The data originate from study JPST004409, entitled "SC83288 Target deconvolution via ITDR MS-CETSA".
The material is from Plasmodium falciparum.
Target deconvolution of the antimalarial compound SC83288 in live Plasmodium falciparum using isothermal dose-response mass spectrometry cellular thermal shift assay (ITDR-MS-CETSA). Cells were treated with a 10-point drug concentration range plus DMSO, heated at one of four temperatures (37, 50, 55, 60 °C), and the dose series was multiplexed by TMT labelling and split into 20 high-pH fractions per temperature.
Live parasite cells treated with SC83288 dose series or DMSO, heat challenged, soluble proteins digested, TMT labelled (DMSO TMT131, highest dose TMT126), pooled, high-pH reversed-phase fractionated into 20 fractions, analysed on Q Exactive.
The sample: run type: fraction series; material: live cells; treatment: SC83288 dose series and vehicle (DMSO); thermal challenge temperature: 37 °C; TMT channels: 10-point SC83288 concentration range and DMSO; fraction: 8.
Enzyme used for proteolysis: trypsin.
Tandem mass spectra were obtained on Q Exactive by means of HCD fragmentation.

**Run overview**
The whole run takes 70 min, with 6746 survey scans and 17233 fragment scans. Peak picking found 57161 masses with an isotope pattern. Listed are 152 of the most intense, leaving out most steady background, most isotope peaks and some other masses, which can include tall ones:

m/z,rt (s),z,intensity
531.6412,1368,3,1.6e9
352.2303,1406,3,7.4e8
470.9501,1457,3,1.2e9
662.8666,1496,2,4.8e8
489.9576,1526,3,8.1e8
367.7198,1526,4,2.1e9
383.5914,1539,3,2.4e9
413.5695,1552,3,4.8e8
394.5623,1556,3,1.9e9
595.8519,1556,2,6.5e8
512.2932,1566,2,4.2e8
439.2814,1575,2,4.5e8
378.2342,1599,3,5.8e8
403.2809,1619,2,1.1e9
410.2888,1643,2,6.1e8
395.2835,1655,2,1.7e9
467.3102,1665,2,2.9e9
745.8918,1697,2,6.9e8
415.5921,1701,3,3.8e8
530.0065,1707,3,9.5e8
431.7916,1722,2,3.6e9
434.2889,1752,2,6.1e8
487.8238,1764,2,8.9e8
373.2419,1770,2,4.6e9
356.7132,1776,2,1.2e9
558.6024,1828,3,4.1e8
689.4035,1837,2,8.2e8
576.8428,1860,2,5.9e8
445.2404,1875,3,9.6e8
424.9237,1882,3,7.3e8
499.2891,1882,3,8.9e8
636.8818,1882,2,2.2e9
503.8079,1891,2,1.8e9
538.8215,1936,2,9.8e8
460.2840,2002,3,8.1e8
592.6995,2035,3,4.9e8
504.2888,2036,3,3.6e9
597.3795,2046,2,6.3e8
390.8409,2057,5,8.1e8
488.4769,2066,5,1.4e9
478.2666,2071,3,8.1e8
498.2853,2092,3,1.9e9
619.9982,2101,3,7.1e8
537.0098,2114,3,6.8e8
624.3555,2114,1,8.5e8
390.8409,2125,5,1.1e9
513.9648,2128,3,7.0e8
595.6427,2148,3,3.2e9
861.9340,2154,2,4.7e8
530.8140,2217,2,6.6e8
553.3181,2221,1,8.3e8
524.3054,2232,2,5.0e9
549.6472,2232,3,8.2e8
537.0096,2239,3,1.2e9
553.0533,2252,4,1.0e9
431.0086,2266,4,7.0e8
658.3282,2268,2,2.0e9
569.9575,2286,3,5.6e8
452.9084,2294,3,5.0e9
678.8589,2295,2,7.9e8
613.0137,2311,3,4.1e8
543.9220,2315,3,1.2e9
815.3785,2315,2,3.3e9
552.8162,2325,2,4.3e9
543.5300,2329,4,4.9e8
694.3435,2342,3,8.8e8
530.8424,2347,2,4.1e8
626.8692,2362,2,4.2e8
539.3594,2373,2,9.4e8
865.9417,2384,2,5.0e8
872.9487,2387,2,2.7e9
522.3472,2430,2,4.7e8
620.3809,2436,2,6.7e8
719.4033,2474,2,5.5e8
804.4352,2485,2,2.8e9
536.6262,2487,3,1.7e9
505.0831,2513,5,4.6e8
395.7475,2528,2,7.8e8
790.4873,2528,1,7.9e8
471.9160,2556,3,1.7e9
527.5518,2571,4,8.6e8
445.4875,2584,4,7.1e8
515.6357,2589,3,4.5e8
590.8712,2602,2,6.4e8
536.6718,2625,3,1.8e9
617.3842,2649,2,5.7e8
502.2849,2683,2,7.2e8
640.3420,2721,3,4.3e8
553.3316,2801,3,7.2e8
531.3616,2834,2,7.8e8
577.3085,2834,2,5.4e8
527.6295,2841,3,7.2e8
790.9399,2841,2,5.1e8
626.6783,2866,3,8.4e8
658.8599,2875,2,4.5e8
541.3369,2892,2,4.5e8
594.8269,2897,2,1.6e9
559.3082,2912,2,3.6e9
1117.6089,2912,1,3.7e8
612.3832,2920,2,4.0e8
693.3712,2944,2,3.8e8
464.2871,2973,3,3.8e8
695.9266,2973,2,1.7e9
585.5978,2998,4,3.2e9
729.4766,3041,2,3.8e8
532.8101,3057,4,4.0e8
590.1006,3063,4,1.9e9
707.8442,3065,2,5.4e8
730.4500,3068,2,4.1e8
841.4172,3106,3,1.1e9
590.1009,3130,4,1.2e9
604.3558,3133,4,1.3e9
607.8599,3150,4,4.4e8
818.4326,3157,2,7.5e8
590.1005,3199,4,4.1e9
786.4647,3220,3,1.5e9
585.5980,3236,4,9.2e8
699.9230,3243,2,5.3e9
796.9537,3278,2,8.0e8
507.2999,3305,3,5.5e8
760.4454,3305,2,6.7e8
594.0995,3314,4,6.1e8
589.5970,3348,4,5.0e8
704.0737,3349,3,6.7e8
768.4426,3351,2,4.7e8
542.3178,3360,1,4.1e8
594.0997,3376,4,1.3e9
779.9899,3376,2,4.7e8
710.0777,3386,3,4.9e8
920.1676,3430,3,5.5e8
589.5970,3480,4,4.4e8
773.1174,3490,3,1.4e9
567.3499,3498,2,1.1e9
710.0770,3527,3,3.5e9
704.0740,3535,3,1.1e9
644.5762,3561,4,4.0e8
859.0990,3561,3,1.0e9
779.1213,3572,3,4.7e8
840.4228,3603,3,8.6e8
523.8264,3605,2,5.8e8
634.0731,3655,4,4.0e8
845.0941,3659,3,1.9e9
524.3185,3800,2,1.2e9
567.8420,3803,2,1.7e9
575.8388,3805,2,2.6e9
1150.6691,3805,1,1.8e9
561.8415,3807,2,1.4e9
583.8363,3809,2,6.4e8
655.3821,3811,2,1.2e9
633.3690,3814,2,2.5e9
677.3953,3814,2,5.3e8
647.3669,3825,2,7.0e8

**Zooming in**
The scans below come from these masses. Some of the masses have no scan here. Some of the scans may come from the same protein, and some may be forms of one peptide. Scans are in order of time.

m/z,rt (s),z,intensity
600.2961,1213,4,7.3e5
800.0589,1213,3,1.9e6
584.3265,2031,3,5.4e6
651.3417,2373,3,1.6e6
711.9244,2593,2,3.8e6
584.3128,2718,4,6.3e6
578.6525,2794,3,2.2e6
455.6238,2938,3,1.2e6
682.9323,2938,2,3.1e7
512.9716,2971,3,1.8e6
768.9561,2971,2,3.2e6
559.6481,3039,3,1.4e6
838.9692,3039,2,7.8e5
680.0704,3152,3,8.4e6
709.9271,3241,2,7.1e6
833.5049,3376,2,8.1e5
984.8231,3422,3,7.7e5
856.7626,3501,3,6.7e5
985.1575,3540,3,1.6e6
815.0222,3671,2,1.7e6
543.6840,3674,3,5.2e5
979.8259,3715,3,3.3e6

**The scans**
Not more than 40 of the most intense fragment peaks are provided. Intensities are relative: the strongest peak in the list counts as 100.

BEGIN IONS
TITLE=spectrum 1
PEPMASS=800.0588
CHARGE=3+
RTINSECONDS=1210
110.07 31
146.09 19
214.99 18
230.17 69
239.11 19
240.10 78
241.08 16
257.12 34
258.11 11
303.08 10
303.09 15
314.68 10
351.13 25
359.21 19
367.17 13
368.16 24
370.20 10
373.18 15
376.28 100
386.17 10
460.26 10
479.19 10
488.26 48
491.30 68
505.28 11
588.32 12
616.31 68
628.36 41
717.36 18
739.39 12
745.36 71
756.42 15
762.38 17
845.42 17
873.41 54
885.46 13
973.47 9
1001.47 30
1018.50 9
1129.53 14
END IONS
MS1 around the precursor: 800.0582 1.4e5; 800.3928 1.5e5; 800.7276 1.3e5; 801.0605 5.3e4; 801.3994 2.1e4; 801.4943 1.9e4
Assignments:
  376.28 y1
  491.30 y2
  628.36 y3
  314.68 y3(2+)
  756.42 y4
  885.46 y5
  359.21 b1
  488.26 b2
  616.31 b3
  745.36 b4
  873.41 b5
  1001.47 b6
  1129.53 b7
  739.39 y4-NH3
  370.20 y4-NH3(2+)
  460.26 a2
  588.32 a3
  717.36 a4
  845.42 a5
  973.47 a6
  240.10 int EQ-H2O
  257.12 int QQ
  258.11 int EQ
  368.16 int QEQ-H2O
  386.17 int QEQ
  110.07 immonium H
  230.17 cleaved tag
Putative peptide: (+229.16)-EEQEQQQQQQEQHDK(+229.16)
Estimated confidence: 0.99
Lower-ranked matches: n/a
Source protein: Uncharacterized protein (PF3D7_0526800, Q8I3J7)

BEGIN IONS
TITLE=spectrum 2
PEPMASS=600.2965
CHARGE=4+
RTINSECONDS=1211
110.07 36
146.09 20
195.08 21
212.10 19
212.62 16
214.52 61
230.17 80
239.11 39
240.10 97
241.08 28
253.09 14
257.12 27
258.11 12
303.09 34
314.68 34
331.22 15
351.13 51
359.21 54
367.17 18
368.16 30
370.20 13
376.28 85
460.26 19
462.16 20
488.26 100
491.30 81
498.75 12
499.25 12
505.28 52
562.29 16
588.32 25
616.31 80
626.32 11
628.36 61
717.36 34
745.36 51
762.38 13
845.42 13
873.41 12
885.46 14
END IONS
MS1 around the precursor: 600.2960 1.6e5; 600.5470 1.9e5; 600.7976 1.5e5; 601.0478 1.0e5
Same neutral mass as scan 1, at another charge and at about the same time. The peaks in common include that scan's b3, b4, b5, y1, y2, y3, y3(2+) and y5.
Assignments:
  376.28 y1
  491.30 y2
  628.36 y3
  314.68 y3(2+)
  885.46 y5
  359.21 b1
  488.26 b2
  616.31 b3
  745.36 b4
  873.41 b5
  370.20 y4-NH3(2+)
  498.75 y6-NH3(2+)
  562.29 y7-H2O(2+)
  626.32 y8-H2O(2+)
  331.22 a1
  460.26 a2
  588.32 a3
  717.36 a4
  845.42 a5
  240.10 int EQ-H2O
  253.09 int HD
  257.12 int QQ
  258.11 int EQ
  110.07 immonium H
  230.17 cleaved tag
  499.25 y6-NH3(2+) M+1
Putative peptide: (+229.16)-EEQEQQQQQQEQHDK(+229.16)
Estimated confidence: 0.99
Lower-ranked matches: n/a
Source protein: Uncharacterized protein (PF3D7_0526800, Q8I3J7)

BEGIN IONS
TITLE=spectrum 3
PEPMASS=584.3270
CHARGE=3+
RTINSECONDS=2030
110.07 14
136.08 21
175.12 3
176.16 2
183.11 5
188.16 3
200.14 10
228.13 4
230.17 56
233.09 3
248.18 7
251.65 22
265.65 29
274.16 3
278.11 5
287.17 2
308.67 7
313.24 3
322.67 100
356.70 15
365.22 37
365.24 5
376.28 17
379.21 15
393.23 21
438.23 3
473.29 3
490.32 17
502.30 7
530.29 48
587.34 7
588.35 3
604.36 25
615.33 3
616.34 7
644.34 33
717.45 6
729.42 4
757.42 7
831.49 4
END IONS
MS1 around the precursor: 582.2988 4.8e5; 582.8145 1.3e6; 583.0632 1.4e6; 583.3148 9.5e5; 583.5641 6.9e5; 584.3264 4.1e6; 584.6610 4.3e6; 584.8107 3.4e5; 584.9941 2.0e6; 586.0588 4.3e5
Assignments:
  376.28 y1
  490.32 y2
  604.36 y3
  717.45 y4
  831.49 y5
  393.23 b1
  530.29 b2
  265.65 b2(2+)
  644.34 b3
  322.67 b3(2+)
  757.42 b4
  379.21 b4(2+)
  473.29 y2-NH3
  587.34 y3-NH3
  365.24 a1
  502.30 a2
  616.34 a3
  729.42 a4
  200.14 int NI-CO
  228.13 int NI
  278.11 int YN
  110.07 immonium H
  136.08 immonium Y
  230.17 cleaved tag
Putative peptide: (+229.16)-YHNIYNINNK(+229.16)
Estimated confidence: 0.99
Lower-ranked matches: n/a
Source protein: Cytoadherence-linked asexual protein 3.1 (CLAG3.1, A0A1W6IZJ5) (or a close relative)

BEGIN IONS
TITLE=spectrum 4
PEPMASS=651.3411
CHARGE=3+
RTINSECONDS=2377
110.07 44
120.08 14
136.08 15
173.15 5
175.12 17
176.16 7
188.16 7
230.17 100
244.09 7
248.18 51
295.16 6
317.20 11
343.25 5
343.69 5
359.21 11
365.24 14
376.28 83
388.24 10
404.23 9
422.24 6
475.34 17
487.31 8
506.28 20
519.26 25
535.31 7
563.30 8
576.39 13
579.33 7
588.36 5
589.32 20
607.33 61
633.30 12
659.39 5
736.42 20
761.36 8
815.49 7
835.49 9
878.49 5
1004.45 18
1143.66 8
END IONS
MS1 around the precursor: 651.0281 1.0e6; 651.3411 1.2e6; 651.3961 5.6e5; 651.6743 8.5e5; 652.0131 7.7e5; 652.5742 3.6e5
Assignments:
  376.28 y1
  475.34 y2
  576.39 y3
  736.42 y4
  835.49 y5
  317.20 b1
  404.23 b2
  519.26 b3
  633.30 b4
  761.36 b5
  1004.45 b7
  230.17 cleaved tag
Putative peptide: (+229.16)-SSN(+0.98)NQQDIVC(+57.02)TVK(+229.16)
Estimated confidence: 0.95
Lower-ranked matches: n/a
Source protein: Merozoite surface protein P12 (PF12, P19259)

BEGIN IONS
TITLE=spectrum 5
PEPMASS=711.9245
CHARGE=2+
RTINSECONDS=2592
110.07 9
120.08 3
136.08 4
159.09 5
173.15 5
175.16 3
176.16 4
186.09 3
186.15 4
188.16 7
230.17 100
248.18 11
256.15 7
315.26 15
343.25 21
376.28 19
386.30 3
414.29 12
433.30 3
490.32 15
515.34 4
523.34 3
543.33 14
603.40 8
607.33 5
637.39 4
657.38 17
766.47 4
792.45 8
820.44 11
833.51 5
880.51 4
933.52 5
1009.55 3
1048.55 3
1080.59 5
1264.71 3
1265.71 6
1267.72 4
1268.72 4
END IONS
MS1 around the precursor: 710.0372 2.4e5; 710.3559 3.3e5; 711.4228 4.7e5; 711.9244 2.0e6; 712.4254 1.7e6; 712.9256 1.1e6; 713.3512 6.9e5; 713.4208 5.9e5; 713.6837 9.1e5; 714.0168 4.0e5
Assignments:
  376.28 y1
  490.32 y2
  603.40 y3
  766.47 y4
  880.51 y5
  1009.55 y6
  1080.59 y7
  343.25 b1
  414.29 b2
  543.33 b3
  657.38 b4
  820.44 b5
  933.52 b6
  315.26 a1
  386.30 a2
  515.34 a3
  792.45 a5
  136.08 immonium Y
  230.17 cleaved tag
Putative peptide: (+229.16)-LAENYLNK(+229.16)
Estimated confidence: 0.99
Lower-ranked matches: n/a
Source protein: mannose-1-phosphate guanylyltransferase (PF3D7_1420900, Q8ILP1)

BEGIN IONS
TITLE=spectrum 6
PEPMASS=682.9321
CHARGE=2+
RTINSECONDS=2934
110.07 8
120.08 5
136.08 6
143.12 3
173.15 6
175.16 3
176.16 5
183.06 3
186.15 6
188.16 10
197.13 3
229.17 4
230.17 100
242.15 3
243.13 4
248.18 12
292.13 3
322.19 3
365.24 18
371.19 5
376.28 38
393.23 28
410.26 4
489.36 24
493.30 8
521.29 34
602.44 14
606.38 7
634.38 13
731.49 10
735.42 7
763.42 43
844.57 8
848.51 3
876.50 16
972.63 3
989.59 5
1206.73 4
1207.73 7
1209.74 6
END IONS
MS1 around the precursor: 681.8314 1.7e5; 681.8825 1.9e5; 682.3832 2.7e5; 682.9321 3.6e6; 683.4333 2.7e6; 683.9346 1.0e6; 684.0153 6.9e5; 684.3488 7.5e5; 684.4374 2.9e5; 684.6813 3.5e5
Assignments:
  376.28 y1
  489.36 y2
  602.44 y3
  731.49 y4
  844.57 y5
  972.63 y6
  393.23 b1
  521.29 b2
  634.38 b3
  763.42 b4
  876.50 b5
  989.59 b6
  365.24 a1
  493.30 a2
  606.38 a3
  735.42 a4
  848.51 a5
  242.15 int QL
  243.13 int LE
  371.19 int QLE
  136.08 immonium Y
  230.17 cleaved tag
Putative peptide: (+229.16)-YQLEIIK(+229.16)
Estimated confidence: 0.99
Lower-ranked matches: n/a
Source protein: Cytoadherence-linked asexual protein 3.1 (CLAG3.1, A0A1W6IZJ5) (or a close relative)

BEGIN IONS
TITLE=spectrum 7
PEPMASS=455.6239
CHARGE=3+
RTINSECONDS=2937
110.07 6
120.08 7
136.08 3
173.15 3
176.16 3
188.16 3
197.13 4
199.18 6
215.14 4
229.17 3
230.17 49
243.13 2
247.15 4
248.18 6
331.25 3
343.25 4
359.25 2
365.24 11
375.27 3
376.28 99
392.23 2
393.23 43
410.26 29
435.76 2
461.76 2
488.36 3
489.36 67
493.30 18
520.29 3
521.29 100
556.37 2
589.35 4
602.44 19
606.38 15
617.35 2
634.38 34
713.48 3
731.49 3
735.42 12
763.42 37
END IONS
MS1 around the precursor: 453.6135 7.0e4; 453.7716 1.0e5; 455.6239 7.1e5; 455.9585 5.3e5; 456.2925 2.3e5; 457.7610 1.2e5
The same neutral mass as scan 6, in a different charge state and at about the same time. Recurring here: that scan's b1, b2, b3, b4, y1, y2, y3 and y4.
Assignments:
  376.28 y1
  489.36 y2
  602.44 y3
  731.49 y4
  393.23 b1
  521.29 b2
  634.38 b3
  763.42 b4
  359.25 y1-NH3
  713.48 y4-H2O
  617.35 b3-NH3
  365.24 a1
  493.30 a2
  606.38 a3
  735.42 a4
  215.14 int LE-CO
  243.13 int LE
  136.08 immonium Y
  230.17 cleaved tag
Putative peptide: (+229.16)-YQLEIIK(+229.16)
Estimated confidence: 0.99
Lower-ranked matches: n/a
Source protein: Cytoadherence-linked asexual protein 3.1 (CLAG3.1, A0A1W6IZJ5) (or a close relative)

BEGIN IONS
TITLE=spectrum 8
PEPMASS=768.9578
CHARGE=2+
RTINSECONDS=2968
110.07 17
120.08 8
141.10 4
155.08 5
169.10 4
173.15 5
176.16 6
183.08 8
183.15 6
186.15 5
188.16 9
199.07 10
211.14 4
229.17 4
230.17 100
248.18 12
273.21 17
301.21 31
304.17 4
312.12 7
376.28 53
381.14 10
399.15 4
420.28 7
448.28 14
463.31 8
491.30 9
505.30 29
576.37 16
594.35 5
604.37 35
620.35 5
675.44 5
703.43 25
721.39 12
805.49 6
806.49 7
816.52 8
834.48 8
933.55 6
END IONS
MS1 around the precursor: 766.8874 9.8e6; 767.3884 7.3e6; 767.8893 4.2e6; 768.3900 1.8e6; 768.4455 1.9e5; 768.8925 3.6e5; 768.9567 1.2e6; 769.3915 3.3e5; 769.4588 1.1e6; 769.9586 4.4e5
Assignments:
  376.28 y1
  491.30 y2
  620.35 y3
  721.39 y4
  834.48 y5
  933.55 y6
  301.21 b1
  448.28 b2
  505.30 b3
  604.37 b4
  703.43 b5
  816.52 b6
  273.21 a1
  420.28 a2
  576.37 a4
  675.44 a5
  304.17 int FGV
  120.08 immonium F
  230.17 cleaved tag
Putative peptide: (+229.16)-AFGVVITEDK(+229.16)
Estimated confidence: 0.99
Lower-ranked matches: n/a
Source protein: mannose-1-phosphate guanylyltransferase (PF3D7_1420900, Q8ILP1)

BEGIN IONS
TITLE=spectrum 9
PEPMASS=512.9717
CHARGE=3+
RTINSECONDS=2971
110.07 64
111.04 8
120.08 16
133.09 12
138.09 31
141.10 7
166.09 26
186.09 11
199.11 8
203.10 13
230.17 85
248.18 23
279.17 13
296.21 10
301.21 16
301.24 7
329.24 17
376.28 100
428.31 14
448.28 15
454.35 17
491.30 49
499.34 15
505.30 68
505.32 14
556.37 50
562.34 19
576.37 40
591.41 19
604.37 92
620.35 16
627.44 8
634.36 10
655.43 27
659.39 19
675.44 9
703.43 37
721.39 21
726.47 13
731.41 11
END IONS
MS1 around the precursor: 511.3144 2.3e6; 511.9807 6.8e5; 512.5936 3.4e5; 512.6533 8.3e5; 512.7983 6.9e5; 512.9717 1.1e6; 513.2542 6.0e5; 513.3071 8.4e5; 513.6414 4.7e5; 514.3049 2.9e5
The same neutral mass as scan 8, at another charge and at about the same time. Recurring here: scan 8's b2, b3, b4, b5, y1, y2, y3 and y4.
Assignments:
  376.28 y1
  491.30 y2
  620.35 y3
  721.39 y4
  301.21 b1
  448.28 b2
  505.30 b3
  604.37 b4
  703.43 b5
  576.37 a4
  675.44 a5
  120.08 immonium F
  230.17 cleaved tag
Putative peptide: (+229.16)-AFGVVITEDK(+229.16)
Estimated confidence: 0.99
Lower-ranked matches: n/a
Source protein: mannose-1-phosphate guanylyltransferase (PF3D7_1420900, Q8ILP1)

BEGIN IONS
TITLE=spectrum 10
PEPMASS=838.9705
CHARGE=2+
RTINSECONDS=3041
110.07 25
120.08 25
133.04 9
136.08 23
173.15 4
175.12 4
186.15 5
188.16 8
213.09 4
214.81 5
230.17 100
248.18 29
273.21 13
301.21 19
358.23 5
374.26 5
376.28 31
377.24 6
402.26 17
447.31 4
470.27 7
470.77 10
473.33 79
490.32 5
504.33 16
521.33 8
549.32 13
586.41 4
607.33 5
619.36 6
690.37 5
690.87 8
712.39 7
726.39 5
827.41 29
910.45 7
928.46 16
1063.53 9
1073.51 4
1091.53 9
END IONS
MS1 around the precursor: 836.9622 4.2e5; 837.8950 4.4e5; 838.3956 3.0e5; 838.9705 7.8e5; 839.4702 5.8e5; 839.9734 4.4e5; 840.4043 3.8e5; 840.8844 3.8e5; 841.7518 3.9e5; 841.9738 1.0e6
Assignments:
  376.28 y1
  473.33 y2
  586.41 y3
  301.21 b1
  402.26 b2
  549.32 b3
  712.39 b4
  827.41 b5
  928.46 b6
  1091.53 b7
  910.45 b6-H2O
  1073.51 b7-H2O
  273.21 a1
  374.26 a2
  521.33 a3
  1063.53 a7
  120.08 immonium F
  136.08 immonium Y
  230.17 cleaved tag
Putative peptide: (+229.16)-ATFYDTYIPK(+229.16)
Estimated confidence: 0.99
Lower-ranked matches: n/a
Source protein: RNA (Uracil-5-)methyltransferase, putative (PF3D7_1133800, Q8II27)

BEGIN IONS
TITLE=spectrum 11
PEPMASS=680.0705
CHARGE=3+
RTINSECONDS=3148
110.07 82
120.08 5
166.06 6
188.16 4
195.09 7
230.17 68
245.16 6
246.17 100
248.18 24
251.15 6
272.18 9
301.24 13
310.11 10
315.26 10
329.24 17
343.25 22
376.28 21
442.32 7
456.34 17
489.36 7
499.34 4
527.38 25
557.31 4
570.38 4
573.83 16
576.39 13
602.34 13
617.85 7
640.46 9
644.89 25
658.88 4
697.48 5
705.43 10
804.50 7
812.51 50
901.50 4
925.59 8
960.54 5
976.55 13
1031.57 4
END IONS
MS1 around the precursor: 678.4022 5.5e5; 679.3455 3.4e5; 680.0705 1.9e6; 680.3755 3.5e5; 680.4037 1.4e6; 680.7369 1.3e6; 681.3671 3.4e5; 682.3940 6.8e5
Assignments:
  376.28 y1
  489.36 y2
  576.39 y3
  705.43 y4
  804.50 y5
  976.55 y7
  557.31 y8(2+)
  343.25 b1
  456.34 b2
  527.38 b3
  640.46 b4
  697.48 b5
  812.51 b6
  925.59 b7
  617.85 b10(2+)
  315.26 a1
  195.09 int HG
  251.15 int IH
  310.11 int HGD
  110.07 immonium H
  230.17 cleaved tag
Putative peptide: (+229.16)-IIAIGDIHGDVESLK(+229.16)
Estimated confidence: 0.99
Lower-ranked matches: n/a
Source protein: Shewanella-like protein phosphatase 1, putative (PF3D7_1469200, Q8IKE5)

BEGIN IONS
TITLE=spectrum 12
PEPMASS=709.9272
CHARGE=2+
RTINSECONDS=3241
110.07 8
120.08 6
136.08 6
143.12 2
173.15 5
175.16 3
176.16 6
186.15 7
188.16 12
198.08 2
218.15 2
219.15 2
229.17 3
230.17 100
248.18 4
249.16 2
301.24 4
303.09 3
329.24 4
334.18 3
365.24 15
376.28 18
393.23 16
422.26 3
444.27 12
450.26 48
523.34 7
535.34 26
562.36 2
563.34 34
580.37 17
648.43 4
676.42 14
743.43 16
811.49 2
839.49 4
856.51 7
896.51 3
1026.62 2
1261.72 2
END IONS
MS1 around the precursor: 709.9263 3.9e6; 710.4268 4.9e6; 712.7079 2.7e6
Assignments:
  376.28 y1
  523.34 y2
  580.37 y3
  743.43 y4
  856.51 y5
  1026.62 y7
  393.23 b1
  450.26 b2
  563.34 b3
  676.42 b4
  839.49 b5
  896.51 b6
  562.36 y3-H2O
  365.24 a1
  422.26 a2
  535.34 a3
  648.43 a4
  811.49 a5
  334.18 int IYG
  120.08 immonium F
  136.08 immonium Y
  230.17 cleaved tag
Putative peptide: (+229.16)-YGIIYGFK(+229.16)
Estimated confidence: 0.99
Lower-ranked matches: n/a
Source protein: Cytoadherence-linked asexual protein 3.1 (CLAG3.1, A0A1W6IZJ5) (or a close relative)

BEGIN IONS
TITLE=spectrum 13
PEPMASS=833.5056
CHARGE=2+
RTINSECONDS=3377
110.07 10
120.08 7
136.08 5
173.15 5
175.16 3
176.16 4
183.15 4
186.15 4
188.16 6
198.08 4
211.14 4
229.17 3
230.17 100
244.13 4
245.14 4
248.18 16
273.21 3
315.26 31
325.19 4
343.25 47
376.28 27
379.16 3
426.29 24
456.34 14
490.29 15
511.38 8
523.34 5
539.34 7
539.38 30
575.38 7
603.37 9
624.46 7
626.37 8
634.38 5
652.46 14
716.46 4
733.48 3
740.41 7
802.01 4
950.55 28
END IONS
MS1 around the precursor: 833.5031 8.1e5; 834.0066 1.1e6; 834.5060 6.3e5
Assignments:
  376.28 y1
  539.34 y2
  626.37 y3
  740.41 y4
  950.55 y6
  343.25 b1
  490.29 b2
  603.37 b3
  716.46 b4
  426.29 b2-CH4SO
  539.38 b3-CH4SO
  652.46 b4-CH4SO
  315.26 a1
  575.38 a3
  325.19 int PLN
  136.08 immonium Y
  230.17 cleaved tag
Putative peptide: (+229.16)-LM(+15.99)LIPLNSYK(+229.16)
Estimated confidence: 0.99
Lower-ranked matches: n/a
Source protein: Cytoadherence-linked asexual protein 3.1 (CLAG3.1, A0A1W6IZJ5) (or a close relative)

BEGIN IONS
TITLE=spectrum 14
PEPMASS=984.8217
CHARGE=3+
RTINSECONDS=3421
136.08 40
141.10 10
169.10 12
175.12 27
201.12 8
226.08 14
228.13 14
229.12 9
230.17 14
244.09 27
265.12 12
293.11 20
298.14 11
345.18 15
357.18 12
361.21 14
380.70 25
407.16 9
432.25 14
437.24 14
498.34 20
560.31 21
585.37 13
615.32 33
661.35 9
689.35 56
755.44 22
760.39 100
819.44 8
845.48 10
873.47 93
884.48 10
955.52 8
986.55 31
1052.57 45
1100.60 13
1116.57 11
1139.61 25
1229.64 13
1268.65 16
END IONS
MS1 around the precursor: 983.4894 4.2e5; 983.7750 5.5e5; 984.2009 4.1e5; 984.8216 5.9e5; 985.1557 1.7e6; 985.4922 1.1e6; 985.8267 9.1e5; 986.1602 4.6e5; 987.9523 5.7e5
Assignments:
  175.12 y1
  498.34 y4
  585.37 y5
  819.44 y7
  1116.57 y10
  361.21 b1
  432.25 b2
  560.31 b3
  689.35 b4
  760.39 b5
  873.47 b6
  986.55 b7
  1100.60 b8
  1229.64 b9
  755.44 y7-CH4SO
  884.48 y8-CH4SO
  955.52 y9-CH4SO
  1052.57 y10-CH4SO
  1139.61 y11-CH4SO
  1268.65 y12-CH4SO
  661.35 a4
  845.48 a6
  141.10 int PA-CO
  169.10 int PA
  201.12 int EV-CO
  226.08 int NE-H2O
  228.13 int LN
  229.12 int EV
  244.09 int NE
  265.12 int EY-CO
  293.11 int EY
  298.14 int PAE
  357.18 int LNE
  407.16 int NEY
  136.08 immonium Y
  230.17 cleaved tag
Putative peptide: (+229.16)-MAQEALLNEYEVESPAESM(+15.99)SPILR
Estimated confidence: 0.99
Lower-ranked matches: n/a
Source protein: Skeleton binding protein 1 (sbp1, Q9NFF5)

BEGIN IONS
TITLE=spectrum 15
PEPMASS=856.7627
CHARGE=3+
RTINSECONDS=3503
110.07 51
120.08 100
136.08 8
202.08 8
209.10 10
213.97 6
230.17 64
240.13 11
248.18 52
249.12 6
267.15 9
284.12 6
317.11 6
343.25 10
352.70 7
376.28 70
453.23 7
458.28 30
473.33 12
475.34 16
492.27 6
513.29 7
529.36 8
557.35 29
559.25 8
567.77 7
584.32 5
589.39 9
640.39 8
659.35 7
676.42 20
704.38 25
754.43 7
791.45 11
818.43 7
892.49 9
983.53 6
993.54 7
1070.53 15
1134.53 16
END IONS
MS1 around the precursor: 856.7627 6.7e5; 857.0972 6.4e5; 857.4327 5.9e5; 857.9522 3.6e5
Assignments:
  376.28 y1
  475.34 y2
  589.39 y3
  676.42 y4
  791.45 y5
  892.49 y6
  993.54 y7
  343.25 b1
  458.28 b2
  557.35 b3
  704.38 b4
  818.43 b5
  1134.53 b8
  640.39 b4-CH4SO
  754.43 b5-CH4SO
  1070.53 b8-CH4SO
  529.36 a3
  202.08 int NS
  249.12 int FT
  317.11 int SND
  120.08 immonium F
  230.17 cleaved tag
Putative peptide: (+229.16)-IDVM(+15.99)NSNDFFFTTN(+0.98)SNVK(+229.16)
Estimated confidence: 0.99
Lower-ranked matches: n/a
Source protein: Cytoadherence-linked asexual protein 3.1 (CLAG3.1, A0A1W6IZJ5) (or a close relative)

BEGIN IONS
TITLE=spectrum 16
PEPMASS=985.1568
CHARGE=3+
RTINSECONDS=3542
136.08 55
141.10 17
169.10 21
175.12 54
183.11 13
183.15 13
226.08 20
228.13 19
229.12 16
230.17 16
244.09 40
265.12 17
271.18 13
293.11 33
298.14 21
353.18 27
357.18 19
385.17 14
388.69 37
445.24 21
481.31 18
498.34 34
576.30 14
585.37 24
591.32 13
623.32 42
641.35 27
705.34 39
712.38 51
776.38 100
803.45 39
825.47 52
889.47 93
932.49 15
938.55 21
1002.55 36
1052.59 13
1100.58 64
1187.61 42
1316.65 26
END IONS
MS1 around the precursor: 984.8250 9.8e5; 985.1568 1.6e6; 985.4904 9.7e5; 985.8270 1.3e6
Assignments:
  175.12 y1
  498.34 y4
  585.37 y5
  803.45 y7
  932.49 y8
  1100.58 y10
  1187.61 y11
  1316.65 y12
  576.30 b3
  705.34 b4
  776.38 b5
  889.47 b6
  1002.55 b7
  271.18 y2-NH3
  481.31 y4-NH3
  641.35 b4-CH4SO
  712.38 b5-CH4SO
  825.47 b6-CH4SO
  938.55 b7-CH4SO
  1052.59 b8-CH4SO
  141.10 int PA-CO
  169.10 int PA
  226.08 int NE-H2O
  228.13 int LN
  229.12 int EV
  244.09 int NE
  265.12 int EY-CO
  293.11 int EY
  298.14 int PAE
  357.18 int LNE
  385.17 int ESPA
  136.08 immonium Y
  230.17 cleaved tag
Putative peptide: (+229.16)-M(+15.99)AQEALLNEYEVESPAESMSPILR selected as M+1
Estimated confidence: 0.99
Lower-ranked matches: n/a
Source protein: Skeleton binding protein 1 (sbp1, Q9NFF5)

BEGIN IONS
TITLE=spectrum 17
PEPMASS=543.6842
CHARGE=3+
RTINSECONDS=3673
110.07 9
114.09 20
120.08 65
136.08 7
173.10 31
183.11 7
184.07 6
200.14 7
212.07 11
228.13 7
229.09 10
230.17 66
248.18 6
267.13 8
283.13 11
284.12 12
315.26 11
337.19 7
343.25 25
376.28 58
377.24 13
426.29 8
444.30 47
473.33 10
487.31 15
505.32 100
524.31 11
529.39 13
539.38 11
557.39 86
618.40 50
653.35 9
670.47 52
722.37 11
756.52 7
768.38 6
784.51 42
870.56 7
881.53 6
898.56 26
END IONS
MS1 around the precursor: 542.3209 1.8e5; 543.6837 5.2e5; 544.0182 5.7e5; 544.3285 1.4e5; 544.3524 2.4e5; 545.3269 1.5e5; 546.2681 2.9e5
Assignments:
  376.28 y1
  505.32 y2
  618.40 y3
  343.25 b1
  444.30 b2
  557.39 b3
  670.47 b4
  784.51 b5
  898.56 b6
  487.31 y2-H2O
  426.29 b2-H2O
  539.38 b3-H2O
  881.53 b6-NH3
  315.26 a1
  529.39 a3
  756.52 a5
  870.56 a6
  200.14 int LN-CO
  228.13 int LN
  229.09 int NN
  230.17 cleaved tag
Putative peptide: (+229.16)-ITLLNNLIEK(+229.16)
Estimated confidence: 0.99
Lower-ranked matches: n/a
Source protein: Uncharacterized protein (PF3D7_1234500, Q8I577)

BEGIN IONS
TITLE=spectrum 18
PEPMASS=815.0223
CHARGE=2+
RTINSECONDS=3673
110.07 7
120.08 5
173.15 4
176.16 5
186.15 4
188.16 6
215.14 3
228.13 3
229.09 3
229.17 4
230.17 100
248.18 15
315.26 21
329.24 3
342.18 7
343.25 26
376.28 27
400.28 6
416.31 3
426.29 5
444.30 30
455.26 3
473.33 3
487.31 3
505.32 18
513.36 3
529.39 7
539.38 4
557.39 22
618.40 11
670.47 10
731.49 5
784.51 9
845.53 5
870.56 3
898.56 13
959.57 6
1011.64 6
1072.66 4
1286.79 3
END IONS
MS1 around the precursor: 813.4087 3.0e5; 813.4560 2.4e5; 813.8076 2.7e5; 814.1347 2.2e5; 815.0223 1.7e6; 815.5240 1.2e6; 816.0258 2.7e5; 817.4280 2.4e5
The same neutral mass as scan 17, at another charge and at about the same time. Recurring here: that scan's b2, b3, b4, b5, b6, y1, y2 and y3.
Assignments:
  376.28 y1
  505.32 y2
  618.40 y3
  731.49 y4
  845.53 y5
  959.57 y6
  1072.66 y7
  1286.79 y9
  343.25 b1
  444.30 b2
  557.39 b3
  670.47 b4
  784.51 b5
  898.56 b6
  1011.64 b7
  487.31 y2-H2O
  426.29 b2-H2O
  539.38 b3-H2O
  315.26 a1
  416.31 a2
  529.39 a3
  870.56 a6
  215.14 int TL
  228.13 int LN
  229.09 int NN
  342.18 int LNN
  455.26 int LLNN
  230.17 cleaved tag
Putative peptide: (+229.16)-ITLLNNLIEK(+229.16)
Estimated confidence: 0.99
Lower-ranked matches: n/a
Source protein: Uncharacterized protein (PF3D7_1234500, Q8I577)

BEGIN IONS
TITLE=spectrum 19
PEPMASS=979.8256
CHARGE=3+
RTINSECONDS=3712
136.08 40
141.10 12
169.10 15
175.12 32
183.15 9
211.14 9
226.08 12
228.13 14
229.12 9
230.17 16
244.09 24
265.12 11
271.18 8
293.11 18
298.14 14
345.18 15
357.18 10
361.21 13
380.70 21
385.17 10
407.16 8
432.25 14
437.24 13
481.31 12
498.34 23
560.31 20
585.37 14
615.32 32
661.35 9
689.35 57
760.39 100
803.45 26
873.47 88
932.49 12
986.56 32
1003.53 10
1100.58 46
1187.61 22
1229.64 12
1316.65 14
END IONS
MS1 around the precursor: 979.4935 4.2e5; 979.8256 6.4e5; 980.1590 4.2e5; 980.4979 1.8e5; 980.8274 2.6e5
Assignments:
  175.12 y1
  498.34 y4
  585.37 y5
  803.45 y7
  932.49 y8
  1003.53 y9
  1187.61 y11
  1316.65 y12
  361.21 b1
  432.25 b2
  560.31 b3
  689.35 b4
  760.39 b5
  873.47 b6
  986.56 b7
  1229.64 b9
  271.18 y2-NH3
  481.31 y4-NH3
  661.35 a4
  141.10 int PA-CO
  169.10 int PA
  183.15 int PI-CO
  211.14 int PI
  226.08 int NE-H2O
  228.13 int LN
  229.12 int EV
  244.09 int NE
  265.12 int EY-CO
  293.11 int EY
  298.14 int PAE
  357.18 int LNE
  385.17 int ESPA
  407.16 int NEY
  136.08 immonium Y
  230.17 cleaved tag
Putative peptide: (+229.16)-MAQEALLNEYEVESPAESMSPILR selected as M+1
Estimated confidence: 0.99
Lower-ranked matches: n/a
Source protein: Skeleton binding protein 1 (sbp1, Q9NFF5)

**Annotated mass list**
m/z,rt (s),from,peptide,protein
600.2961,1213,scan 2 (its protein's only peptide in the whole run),(+229.16)-EEQEQQQQQQEQHDK(+229.16),Uncharacterized protein (Q8I3J7) (rests on one peptide)
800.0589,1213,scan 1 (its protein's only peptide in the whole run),(+229.16)-EEQEQQQQQQEQHDK(+229.16),Uncharacterized protein (Q8I3J7) (rests on one peptide)
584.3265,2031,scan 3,(+229.16)-YHNIYNINNK(+229.16),CLAG3.1 (or a close relative)
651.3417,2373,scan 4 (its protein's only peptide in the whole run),(+229.16)-SSN(+0.98)NQQDIVC(+57.02)TVK(+229.16),PF12 (rests on one peptide)
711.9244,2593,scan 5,(+229.16)-LAENYLNK(+229.16),mannose-1-phosphate guanylyltransferase (Q8ILP1)
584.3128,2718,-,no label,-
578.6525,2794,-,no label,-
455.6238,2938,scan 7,(+229.16)-YQLEIIK(+229.16),CLAG3.1 (or a close relative)
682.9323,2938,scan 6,(+229.16)-YQLEIIK(+229.16),CLAG3.1 (or a close relative)
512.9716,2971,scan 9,(+229.16)-AFGVVITEDK(+229.16),mannose-1-phosphate guanylyltransferase (Q8ILP1)
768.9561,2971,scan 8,(+229.16)-AFGVVITEDK(+229.16),mannose-1-phosphate guanylyltransferase (Q8ILP1)
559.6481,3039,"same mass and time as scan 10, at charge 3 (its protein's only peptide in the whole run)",(+229.16)-ATFYDTYIPK(+229.16),"RNA (Uracil-5-)methyltransferase, putative (Q8II27) (rests on one peptide)"
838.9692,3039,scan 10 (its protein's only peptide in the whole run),(+229.16)-ATFYDTYIPK(+229.16),"RNA (Uracil-5-)methyltransferase, putative (Q8II27) (rests on one peptide)"
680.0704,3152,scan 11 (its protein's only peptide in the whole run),(+229.16)-IIAIGDIHGDVESLK(+229.16),"Shewanella-like protein phosphatase 1, putative (Q8IKE5) (rests on one peptide)"
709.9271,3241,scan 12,(+229.16)-YGIIYGFK(+229.16),CLAG3.1 (or a close relative)
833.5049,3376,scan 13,(+229.16)-LM(+15.99)LIPLNSYK(+229.16),CLAG3.1 (or a close relative)
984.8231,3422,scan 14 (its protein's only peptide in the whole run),(+229.16)-MAQEALLNEYEVESPAESM(+15.99)SPILR,sbp1 (rests on one peptide)
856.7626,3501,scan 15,(+229.16)-IDVM(+15.99)NSNDFFFTTN(+0.98)SNVK(+229.16),CLAG3.1 (or a close relative)
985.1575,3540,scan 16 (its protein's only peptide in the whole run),(+229.16)-M(+15.99)AQEALLNEYEVESPAESMSPILR selected as M+1,sbp1 (rests on one peptide)
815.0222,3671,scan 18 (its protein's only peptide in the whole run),(+229.16)-ITLLNNLIEK(+229.16),Uncharacterized protein (Q8I577) (rests on one peptide)
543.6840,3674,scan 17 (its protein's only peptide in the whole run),(+229.16)-ITLLNNLIEK(+229.16),Uncharacterized protein (Q8I577) (rests on one peptide)
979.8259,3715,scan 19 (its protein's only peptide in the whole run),(+229.16)-MAQEALLNEYEVESPAESMSPILR selected as M+1,sbp1 (rests on one peptide)

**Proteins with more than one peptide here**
- Scans 3, 6, 7, 12, 13 and 15: 5 peptides of Cytoadherence-linked asexual protein 3.1 (CLAG3.1, A0A1W6IZJ5). These scans cover residues 169-178, 243-260, 374-380, 794-803 and 864-871 of its 1417 residues. Each could also come from a close relative.
- Scans 5, 8 and 9: 2 peptides of mannose-1-phosphate guanylyltransferase (PF3D7_1420900, Q8ILP1). These scans cover residues 92-99 and 142-151 of its 408 residues.